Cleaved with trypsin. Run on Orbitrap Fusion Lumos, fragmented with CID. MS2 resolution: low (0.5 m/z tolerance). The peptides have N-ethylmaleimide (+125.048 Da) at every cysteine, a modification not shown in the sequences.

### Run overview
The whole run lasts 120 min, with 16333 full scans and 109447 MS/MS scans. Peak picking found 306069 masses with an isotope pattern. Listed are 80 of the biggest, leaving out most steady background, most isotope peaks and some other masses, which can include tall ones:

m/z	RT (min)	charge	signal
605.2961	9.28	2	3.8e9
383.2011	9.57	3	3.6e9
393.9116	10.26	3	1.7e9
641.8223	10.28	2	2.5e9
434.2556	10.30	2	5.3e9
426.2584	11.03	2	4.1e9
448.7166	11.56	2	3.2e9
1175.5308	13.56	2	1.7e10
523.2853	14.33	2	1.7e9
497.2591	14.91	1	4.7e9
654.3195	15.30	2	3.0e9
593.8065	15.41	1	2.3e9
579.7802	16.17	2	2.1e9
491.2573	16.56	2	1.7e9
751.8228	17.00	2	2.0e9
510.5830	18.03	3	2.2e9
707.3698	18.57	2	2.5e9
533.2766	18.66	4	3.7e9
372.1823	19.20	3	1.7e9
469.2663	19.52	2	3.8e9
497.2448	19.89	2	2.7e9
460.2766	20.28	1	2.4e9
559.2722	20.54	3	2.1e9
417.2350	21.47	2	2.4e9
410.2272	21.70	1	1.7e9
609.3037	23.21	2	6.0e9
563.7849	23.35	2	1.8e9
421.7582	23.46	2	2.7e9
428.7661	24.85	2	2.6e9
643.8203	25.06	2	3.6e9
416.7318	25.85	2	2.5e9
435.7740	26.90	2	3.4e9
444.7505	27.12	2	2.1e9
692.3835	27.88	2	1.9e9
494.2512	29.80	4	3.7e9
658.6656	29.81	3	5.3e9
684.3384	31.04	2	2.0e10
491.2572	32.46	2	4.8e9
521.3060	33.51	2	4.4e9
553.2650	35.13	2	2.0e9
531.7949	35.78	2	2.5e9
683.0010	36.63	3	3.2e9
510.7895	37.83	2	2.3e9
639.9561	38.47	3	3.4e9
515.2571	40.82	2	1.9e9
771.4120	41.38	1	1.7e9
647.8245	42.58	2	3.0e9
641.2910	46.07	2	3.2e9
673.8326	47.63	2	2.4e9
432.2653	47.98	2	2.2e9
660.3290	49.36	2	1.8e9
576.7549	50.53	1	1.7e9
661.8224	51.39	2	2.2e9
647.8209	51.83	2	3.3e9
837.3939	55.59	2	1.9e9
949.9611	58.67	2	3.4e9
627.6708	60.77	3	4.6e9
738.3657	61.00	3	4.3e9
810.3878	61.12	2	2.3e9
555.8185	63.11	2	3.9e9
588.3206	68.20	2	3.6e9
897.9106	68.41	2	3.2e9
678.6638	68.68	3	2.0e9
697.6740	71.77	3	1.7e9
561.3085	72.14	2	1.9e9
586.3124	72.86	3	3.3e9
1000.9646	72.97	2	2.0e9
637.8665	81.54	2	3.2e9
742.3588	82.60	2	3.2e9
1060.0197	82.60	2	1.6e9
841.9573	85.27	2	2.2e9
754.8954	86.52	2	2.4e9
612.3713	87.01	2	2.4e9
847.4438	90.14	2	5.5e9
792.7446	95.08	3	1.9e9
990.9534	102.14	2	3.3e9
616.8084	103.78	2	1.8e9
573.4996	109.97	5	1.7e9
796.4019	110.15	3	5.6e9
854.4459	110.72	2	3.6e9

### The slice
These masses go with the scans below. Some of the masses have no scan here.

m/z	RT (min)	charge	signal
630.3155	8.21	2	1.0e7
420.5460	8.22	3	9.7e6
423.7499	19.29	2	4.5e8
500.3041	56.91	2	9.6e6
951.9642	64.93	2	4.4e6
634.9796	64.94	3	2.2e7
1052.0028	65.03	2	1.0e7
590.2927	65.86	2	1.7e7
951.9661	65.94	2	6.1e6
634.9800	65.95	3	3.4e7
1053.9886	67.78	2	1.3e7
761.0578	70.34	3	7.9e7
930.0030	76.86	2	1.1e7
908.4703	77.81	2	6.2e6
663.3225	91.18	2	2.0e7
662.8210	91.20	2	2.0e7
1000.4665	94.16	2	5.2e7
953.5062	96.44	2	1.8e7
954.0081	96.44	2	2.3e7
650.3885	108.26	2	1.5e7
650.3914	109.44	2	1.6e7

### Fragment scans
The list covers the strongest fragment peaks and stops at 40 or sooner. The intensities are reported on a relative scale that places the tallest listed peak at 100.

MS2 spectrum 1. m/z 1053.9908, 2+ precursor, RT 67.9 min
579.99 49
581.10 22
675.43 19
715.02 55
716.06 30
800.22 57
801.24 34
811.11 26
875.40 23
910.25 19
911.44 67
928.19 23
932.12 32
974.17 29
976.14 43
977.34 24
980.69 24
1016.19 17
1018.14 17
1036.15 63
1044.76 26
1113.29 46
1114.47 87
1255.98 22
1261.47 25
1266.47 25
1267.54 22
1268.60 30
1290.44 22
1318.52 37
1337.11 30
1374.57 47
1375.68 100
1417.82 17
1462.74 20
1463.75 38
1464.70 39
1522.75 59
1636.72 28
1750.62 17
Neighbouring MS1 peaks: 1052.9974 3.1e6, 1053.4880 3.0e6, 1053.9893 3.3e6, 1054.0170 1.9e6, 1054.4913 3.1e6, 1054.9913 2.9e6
Top candidate: QDLNNFGGFGQ[Deamidated]QGYGYNVK
Confidence in the match: fair
Other contenders: QDLNNFGGFGQQGYGYNVK selected as M+1, speculative
The extra dalton could be deamidation or an isotope peak.
Annotation (best match): 1375.68 -> y(13), 1114.47 -> y(10), 1522.75 -> y(14), 800.22 -> y(7), 579.99 -> y(5), 1318.52 -> y(12), 801.24 -> y(7) 13C, 1636.72 -> y(15), 1044.76 -> parent-H2O++, 1261.47 -> y(11), 928.19 -> y(8), 1290.44 -> b(12)-NH3, 581.10 -> y(5) 13C, 910.25 -> y(8)-H2O, 1750.62 -> y(16)

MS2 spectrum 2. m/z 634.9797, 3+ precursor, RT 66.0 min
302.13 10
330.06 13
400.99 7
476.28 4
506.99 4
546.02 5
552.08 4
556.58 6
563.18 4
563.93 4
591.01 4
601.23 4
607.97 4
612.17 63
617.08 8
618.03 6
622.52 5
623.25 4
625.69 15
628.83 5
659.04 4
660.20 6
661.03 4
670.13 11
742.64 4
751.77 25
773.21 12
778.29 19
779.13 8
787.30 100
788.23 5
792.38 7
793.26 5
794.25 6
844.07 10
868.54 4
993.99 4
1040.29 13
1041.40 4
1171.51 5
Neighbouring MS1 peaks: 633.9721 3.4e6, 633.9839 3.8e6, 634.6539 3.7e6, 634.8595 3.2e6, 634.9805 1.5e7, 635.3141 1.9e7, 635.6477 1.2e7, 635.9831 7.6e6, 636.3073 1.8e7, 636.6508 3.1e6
Top candidate: TCAYTNHTILAEALEK
Confidence in the match: good
Other contenders: none close
Annotation: 787.30 -> y(14)++, 751.77 -> y(13)++, 778.29 -> y(14)-H2O++, 330.06 -> b(2), 773.21 -> y(7), 670.13 -> y(12)++, 400.99 -> b(3), 556.58 -> b(9)-H2O++, 660.20 -> y(6), 546.02 -> b(4)-H2O, 563.18 -> y(10)++

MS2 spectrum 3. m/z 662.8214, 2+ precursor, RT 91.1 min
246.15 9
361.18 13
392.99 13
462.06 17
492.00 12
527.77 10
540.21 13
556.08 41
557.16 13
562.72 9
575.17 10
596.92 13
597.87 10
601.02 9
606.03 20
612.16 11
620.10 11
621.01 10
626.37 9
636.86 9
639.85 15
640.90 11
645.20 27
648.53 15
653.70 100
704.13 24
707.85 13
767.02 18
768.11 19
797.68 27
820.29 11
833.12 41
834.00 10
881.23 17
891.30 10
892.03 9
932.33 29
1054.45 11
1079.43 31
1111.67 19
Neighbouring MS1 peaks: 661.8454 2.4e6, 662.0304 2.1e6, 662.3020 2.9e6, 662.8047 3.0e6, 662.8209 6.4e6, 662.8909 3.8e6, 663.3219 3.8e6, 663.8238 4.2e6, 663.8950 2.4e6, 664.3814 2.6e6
Top candidate: MNFVEELTWR
Confidence in the match: firm
Other contenders: none close
Annotation: 653.70 -> parent-H2O++, 833.12 -> y(6), 1079.43 -> y(8), 932.33 -> y(7), 704.13 -> y(5), 462.06 -> y(3), 540.21 -> y(8)++, 361.18 -> y(2), 392.99 -> b(3), 492.00 -> b(4), 834.00 -> y(6) 13C, 575.17 -> y(4), 246.15 -> b(2)

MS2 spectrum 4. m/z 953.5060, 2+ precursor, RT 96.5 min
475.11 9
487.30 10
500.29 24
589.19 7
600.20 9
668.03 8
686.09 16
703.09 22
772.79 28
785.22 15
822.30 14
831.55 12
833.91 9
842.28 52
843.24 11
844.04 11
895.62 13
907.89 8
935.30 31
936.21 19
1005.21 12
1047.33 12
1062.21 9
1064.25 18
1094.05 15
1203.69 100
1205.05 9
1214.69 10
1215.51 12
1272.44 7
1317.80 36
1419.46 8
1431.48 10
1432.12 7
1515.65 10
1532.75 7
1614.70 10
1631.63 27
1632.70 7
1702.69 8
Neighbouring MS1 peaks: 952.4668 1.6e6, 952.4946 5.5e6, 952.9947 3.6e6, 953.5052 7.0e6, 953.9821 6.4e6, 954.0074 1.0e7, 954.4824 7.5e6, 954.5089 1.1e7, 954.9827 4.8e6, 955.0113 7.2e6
Top candidate: DFVLNNPTYGGQILVAGK
Confidence in the match: firm
Other contenders: none close
Annotation: 1203.69 -> y(12), 842.28 -> y(9), 772.79 -> y(15)++, 1631.63 -> b(15), 703.09 -> b(6), 1064.25 -> b(9), 686.09 -> b(6)-NH3, 785.22 -> y(8), 822.30 -> y(16)++, 895.62 -> y(17)++, 1005.21 -> y(10), 1047.33 -> b(9)-NH3, 843.24 -> y(9) 13C, 1431.48 -> y(14), 487.30 -> y(5), 475.11 -> b(4), 600.20 -> y(6), 1419.46 -> b(13), 1702.69 -> b(16), 1632.70 -> b(15) 13C, 589.19 -> b(5), 1532.75 -> b(14)

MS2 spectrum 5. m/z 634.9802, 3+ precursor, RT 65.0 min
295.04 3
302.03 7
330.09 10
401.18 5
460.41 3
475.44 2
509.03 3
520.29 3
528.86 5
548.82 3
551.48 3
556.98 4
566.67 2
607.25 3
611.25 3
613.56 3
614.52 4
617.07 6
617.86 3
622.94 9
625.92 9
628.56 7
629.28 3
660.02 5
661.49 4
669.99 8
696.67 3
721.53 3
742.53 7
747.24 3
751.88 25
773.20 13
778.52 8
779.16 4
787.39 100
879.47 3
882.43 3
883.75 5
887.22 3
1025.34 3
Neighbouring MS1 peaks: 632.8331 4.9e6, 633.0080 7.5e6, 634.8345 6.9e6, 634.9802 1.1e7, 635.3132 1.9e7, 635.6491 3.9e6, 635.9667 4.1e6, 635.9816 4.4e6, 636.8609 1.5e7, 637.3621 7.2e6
Same precursor as scan 2. The peaks in common include that scan's b(2), b(3), y(7), y(13)++ and y(14)++.
Top candidate: TCAYTNHTILAEALEK
Confidence in the match: firm
Other contenders: none close
Annotation: 787.39 -> y(14)++, 751.88 -> y(13)++, 773.20 -> y(7), 330.09 -> b(2), 778.52 -> y(14)-H2O++, 302.03 -> a(2), 401.18 -> b(3), 779.16 -> b(6)

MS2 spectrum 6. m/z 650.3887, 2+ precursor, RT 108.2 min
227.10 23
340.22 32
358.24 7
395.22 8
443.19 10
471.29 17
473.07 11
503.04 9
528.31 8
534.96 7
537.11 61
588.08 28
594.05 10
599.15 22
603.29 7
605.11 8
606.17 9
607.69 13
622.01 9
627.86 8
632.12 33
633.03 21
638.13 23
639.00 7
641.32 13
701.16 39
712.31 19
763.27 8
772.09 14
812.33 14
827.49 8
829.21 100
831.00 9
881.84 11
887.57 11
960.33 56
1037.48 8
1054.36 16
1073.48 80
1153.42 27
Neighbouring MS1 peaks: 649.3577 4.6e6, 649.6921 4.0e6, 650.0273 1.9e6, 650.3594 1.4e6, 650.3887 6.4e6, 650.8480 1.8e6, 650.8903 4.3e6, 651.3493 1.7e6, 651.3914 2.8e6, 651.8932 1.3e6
Top candidate: IILMGAIDNLVK
Confidence in the match: firm
Other contenders: none close
Annotation: 829.21 -> y(8), 1073.48 -> y(10), 537.11 -> y(10)++, 960.33 -> y(9), 701.16 -> y(6), 340.22 -> b(3), 588.08 -> y(5), 1153.42 -> b(11), 227.10 -> b(2), 599.15 -> b(6), 712.31 -> b(7), 471.29 -> b(4), 1054.36 -> b(10), 772.09 -> y(7), 812.33 -> y(8)-NH3, 641.32 -> parent-H2O++, 473.07 -> y(4), 443.19 -> a(4), 827.49 -> b(8), 1037.48 -> b(10)-NH3

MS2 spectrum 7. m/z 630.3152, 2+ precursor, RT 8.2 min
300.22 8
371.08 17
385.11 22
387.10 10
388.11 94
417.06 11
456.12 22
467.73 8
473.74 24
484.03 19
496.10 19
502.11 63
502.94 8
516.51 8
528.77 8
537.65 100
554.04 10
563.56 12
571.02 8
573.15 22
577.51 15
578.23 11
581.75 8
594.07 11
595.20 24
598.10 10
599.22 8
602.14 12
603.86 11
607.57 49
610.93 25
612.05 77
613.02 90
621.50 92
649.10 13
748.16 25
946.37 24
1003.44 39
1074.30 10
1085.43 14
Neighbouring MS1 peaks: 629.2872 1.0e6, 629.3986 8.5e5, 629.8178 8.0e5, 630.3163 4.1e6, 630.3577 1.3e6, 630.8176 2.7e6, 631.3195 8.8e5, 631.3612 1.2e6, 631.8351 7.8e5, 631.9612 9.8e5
Top candidate: NAAGPTHGHLER
Confidence in the match: firm
Other contenders: none close
Annotation: 537.65 -> y(10)++, 621.50 -> parent-H2O++, 502.11 -> y(9)++, 1003.44 -> y(9), 748.16 -> y(6), 946.37 -> y(8), 473.74 -> y(8)++, 573.15 -> y(11)++, 1085.43 -> b(11), 649.10 -> b(7), 417.06 -> y(3), 594.07 -> y(5)-NH3, 554.04 -> y(4), 1074.30 -> y(10), 528.77 -> y(10)-H2O++

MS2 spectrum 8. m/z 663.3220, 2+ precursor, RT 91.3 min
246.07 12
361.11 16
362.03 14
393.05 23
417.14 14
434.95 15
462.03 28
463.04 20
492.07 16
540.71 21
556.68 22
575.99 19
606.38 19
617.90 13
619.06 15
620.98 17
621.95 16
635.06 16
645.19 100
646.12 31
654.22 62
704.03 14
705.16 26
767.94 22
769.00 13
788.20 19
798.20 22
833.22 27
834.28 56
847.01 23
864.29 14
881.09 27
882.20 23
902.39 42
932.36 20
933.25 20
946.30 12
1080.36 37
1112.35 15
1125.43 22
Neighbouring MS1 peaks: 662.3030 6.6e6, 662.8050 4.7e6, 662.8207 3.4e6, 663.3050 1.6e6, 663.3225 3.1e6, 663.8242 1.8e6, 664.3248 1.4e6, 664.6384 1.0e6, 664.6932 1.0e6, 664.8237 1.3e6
Top candidate: MNFVEELTWR selected as M+1
Confidence in the match: firm
Other contenders: none close
Annotation: 462.03 -> y(3), 833.22 -> y(6), 393.05 -> b(3), 932.36 -> y(7), 620.98 -> b(5), 492.07 -> b(4), 361.11 -> y(2), 417.14 -> y(6)++, 704.03 -> y(5), 946.30 -> b(8)-H2O, 246.07 -> b(2)

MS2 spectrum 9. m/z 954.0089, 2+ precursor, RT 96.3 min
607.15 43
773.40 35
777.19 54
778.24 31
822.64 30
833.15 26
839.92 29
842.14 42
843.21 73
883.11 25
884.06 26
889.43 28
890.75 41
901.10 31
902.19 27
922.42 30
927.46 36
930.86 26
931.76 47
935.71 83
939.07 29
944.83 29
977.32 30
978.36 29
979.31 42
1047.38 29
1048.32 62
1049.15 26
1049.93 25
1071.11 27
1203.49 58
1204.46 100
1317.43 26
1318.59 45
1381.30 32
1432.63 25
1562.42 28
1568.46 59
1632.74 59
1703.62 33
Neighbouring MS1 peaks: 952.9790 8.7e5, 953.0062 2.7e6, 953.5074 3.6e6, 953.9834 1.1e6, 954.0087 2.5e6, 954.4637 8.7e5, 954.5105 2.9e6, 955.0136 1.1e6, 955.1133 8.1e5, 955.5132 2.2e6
Top candidate: DFVLNNPTYGGQILVAGK selected as M+1
Confidence in the match: speculative
Other contenders: DFVLNN[Deamidated]PTYGGQILVAGK, speculative; DFVLN[Deamidated]NPTYGGQILVAGK, speculative
The extra dalton could be deamidation or an isotope peak.
Annotation (best match): 1203.49 -> y(12), 842.14 -> y(9), 901.10 -> b(8), 822.64 -> y(16)++, 1047.38 -> b(9)-NH3, 884.06 -> b(8)-NH3, 1317.43 -> y(13), 883.11 -> b(8)-H2O

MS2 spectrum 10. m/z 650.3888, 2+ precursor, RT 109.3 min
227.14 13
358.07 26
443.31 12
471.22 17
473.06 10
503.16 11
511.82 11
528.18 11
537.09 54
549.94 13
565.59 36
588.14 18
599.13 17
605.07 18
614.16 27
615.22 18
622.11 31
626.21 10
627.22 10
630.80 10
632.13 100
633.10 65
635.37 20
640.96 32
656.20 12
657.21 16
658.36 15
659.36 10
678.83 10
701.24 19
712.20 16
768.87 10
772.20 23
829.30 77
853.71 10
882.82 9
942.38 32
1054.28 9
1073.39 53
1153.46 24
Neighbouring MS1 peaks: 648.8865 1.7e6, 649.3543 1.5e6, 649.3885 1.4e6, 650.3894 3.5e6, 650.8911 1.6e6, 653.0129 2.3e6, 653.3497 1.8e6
Same precursor as scan 6. Recurring here: scan 6's b(11), y(4), y(5), y(6), y(7), y(8), y(10) and y(10)++.
Top candidate: IILMGAIDNLVK
Confidence in the match: good
Other contenders: none close
Annotation: 829.30 -> y(8), 537.09 -> y(10)++, 1073.39 -> y(10), 640.96 -> parent-H2O++, 1153.46 -> b(11), 772.20 -> y(7), 701.24 -> y(6), 588.14 -> y(5), 599.13 -> b(6), 471.22 -> b(4), 712.20 -> b(7), 528.18 -> b(5), 473.06 -> y(4), 1054.28 -> b(10)

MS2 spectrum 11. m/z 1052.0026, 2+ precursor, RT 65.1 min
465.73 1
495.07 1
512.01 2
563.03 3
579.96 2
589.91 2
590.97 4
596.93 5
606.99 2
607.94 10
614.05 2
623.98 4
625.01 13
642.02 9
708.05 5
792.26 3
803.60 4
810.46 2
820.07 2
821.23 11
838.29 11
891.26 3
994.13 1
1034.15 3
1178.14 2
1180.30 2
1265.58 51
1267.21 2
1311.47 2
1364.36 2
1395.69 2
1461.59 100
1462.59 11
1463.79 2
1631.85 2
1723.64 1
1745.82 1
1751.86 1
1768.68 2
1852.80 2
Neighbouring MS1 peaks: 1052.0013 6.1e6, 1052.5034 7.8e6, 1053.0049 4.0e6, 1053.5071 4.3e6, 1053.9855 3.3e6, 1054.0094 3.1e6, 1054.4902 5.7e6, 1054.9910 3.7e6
Top candidate: NQDNGIPVPNYVDENVSTK
Confidence in the match: good
Other contenders: none close
Annotation: 1461.59 -> y(13), 1265.58 -> y(11), 625.01 -> b(6)-NH3, 838.29 -> b(8), 821.23 -> b(8)-NH3, 1462.59 -> y(13) 13C, 642.02 -> b(6), 792.26 -> y(7), 891.26 -> y(8), 1311.47 -> b(12), 810.46 -> a(8), 512.01 -> b(5)-NH3, 1631.85 -> y(15), 1768.68 -> b(16)

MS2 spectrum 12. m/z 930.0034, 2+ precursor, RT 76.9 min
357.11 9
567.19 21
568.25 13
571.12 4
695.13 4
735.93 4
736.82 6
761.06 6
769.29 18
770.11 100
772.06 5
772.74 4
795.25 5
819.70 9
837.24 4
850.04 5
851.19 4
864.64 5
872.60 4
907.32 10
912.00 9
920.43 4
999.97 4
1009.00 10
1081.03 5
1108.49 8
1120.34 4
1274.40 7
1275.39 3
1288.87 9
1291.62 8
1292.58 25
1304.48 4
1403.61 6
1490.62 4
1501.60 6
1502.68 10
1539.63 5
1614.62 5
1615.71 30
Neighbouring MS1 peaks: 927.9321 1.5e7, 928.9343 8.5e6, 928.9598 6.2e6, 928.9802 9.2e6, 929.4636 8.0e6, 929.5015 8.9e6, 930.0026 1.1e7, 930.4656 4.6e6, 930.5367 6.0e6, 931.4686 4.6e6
Top candidate: VLSGVVESNDYQPILPK selected as M+1
Confidence in the match: tentative
Other contenders: VLSGVVESN[Deamidated]DYQPILPK, speculative
The extra dalton could be deamidation or an isotope peak.
Annotation (best match): 567.19 -> y(5), 357.11 -> b(4) or y(3), 1291.62 -> b(12), 1274.40 -> b(12)-NH3, 1614.62 -> b(15), 920.43 -> parent-H2O++, 695.13 -> y(6), 1275.39 -> b(12)-NH3 13C

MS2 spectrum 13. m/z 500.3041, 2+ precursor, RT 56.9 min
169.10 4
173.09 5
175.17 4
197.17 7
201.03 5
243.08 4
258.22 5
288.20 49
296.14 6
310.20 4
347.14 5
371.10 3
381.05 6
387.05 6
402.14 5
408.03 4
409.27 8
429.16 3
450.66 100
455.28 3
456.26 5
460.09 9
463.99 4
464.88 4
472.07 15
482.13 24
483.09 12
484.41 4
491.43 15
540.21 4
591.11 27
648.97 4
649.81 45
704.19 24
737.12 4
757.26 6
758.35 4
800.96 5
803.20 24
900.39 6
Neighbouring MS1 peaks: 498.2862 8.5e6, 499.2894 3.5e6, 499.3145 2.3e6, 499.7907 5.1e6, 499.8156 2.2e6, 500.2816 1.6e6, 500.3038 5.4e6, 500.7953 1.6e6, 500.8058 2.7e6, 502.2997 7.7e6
Top candidate: VPVIMLTAR
Confidence in the match: good
Other contenders: none close
Annotation: 450.66 -> y(8)++, 591.11 -> y(5), 704.19 -> y(6), 803.20 -> y(7), 491.43 -> parent-H2O++, 460.09 -> y(4), 409.27 -> b(4), 197.17 -> b(2), 900.39 -> y(8), 347.14 -> y(3), 402.14 -> y(7)++, 540.21 -> b(5), 169.10 -> a(2), 175.17 -> y(1)

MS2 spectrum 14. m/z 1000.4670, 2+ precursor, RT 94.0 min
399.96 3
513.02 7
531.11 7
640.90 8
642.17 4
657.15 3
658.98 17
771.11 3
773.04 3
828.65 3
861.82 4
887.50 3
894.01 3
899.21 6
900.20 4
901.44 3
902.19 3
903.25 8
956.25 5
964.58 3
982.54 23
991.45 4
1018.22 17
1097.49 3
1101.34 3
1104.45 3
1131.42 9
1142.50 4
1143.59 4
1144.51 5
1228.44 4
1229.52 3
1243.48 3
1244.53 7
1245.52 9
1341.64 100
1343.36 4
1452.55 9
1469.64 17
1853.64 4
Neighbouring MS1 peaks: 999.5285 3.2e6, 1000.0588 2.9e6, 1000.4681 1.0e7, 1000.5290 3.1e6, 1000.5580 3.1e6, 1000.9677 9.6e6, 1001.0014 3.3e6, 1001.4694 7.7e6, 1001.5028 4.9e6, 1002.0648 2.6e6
Top candidate: DSQSLQPLLDCGDNEIK
Confidence in the match: firm
Other contenders: none close
Annotation: 1341.64 -> y(11), 982.54 -> b(9), 1469.64 -> y(12), 658.98 -> b(6), 1018.22 -> y(8), 1131.42 -> y(9), 1452.55 -> y(12)-NH3, 903.25 -> y(7), 513.02 -> b(5)-H2O, 1244.53 -> y(10), 531.11 -> b(5), 1853.64 -> b(16), 642.17 -> b(6)-NH3, 991.45 -> parent-H2O++, 657.15 -> y(6)-H2O, 399.96 -> b(4)-H2O, 964.58 -> b(9)-H2O, 1097.49 -> b(10)

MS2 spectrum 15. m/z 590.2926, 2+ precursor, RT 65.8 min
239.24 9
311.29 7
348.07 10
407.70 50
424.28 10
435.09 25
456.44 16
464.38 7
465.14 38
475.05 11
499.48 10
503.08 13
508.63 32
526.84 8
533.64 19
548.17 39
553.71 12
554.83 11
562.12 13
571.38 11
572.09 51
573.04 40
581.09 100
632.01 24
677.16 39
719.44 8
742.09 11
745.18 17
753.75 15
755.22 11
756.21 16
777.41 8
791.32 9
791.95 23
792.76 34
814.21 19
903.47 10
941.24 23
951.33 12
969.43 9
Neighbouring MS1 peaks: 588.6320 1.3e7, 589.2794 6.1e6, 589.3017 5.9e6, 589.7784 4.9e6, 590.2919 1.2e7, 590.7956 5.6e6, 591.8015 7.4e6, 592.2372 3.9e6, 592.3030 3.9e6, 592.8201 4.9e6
Top candidate: YSDHEIFLR
Confidence in the match: firm
Other contenders: none close
Annotation: 581.09 -> parent-H2O++, 407.70 -> y(6)++, 548.17 -> y(4), 677.16 -> y(5), 465.14 -> y(7)++, 508.63 -> y(8)++, 435.09 -> y(3), 632.01 -> b(5), 814.21 -> y(6), 745.18 -> b(6), 503.08 -> b(4), 475.05 -> a(4), 348.07 -> b(3)-H2O

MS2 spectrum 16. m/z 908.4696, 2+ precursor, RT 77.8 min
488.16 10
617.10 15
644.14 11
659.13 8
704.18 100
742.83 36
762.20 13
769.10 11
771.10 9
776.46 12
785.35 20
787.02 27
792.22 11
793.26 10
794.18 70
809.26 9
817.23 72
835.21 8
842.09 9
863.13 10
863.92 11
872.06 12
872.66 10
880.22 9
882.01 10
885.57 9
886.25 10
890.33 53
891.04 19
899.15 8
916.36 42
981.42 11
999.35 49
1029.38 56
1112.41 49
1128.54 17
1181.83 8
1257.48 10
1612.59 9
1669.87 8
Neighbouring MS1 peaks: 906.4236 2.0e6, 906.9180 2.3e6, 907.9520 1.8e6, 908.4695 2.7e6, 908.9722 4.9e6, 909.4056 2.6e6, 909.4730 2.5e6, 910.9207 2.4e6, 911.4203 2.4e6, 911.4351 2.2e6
Top candidate: IDDSQEVLVISENGLGK
Confidence in the match: firm
Other contenders: none close
Annotation: 704.18 -> y(7), 817.23 -> y(8), 794.18 -> y(15)++, 1029.38 -> y(10), 1112.41 -> b(10), 999.35 -> b(9), 916.36 -> y(9), 787.02 -> b(7), 785.35 -> y(15)-H2O++, 1128.54 -> y(11), 617.10 -> y(6), 769.10 -> b(7)-H2O, 1257.48 -> y(12), 488.16 -> y(5), 1612.59 -> b(15), 899.15 -> parent-H2O++, 835.21 -> b(16)++

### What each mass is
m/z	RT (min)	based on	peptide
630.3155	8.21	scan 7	NAAGPTHGHLER
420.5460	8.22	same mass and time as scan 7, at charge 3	NAAGPTHGHLER
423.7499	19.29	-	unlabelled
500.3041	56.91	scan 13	VPVIMLTAR
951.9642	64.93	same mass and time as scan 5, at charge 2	TCAYTNHTILAEALEK
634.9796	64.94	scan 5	TCAYTNHTILAEALEK
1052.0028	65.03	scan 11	NQDNGIPVPNYVDENVSTK
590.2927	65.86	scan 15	YSDHEIFLR
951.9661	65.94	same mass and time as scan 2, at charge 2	TCAYTNHTILAEALEK
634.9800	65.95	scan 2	TCAYTNHTILAEALEK
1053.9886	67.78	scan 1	QDLNNFGGFGQ[Deamidated]QGYGYNVK (uncertain)
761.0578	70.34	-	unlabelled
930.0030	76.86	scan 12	VLSGVVESNDYQPILPK selected as M+1 (only a guess)
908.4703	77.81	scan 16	IDDSQEVLVISENGLGK
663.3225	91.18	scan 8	MNFVEELTWR selected as M+1
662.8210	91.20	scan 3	MNFVEELTWR
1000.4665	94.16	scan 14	DSQSLQPLLDCGDNEIK
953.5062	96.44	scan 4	DFVLNNPTYGGQILVAGK
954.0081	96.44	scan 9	DFVLNNPTYGGQILVAGK selected as M+1 (only a guess)
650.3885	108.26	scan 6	IILMGAIDNLVK
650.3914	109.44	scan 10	IILMGAIDNLVK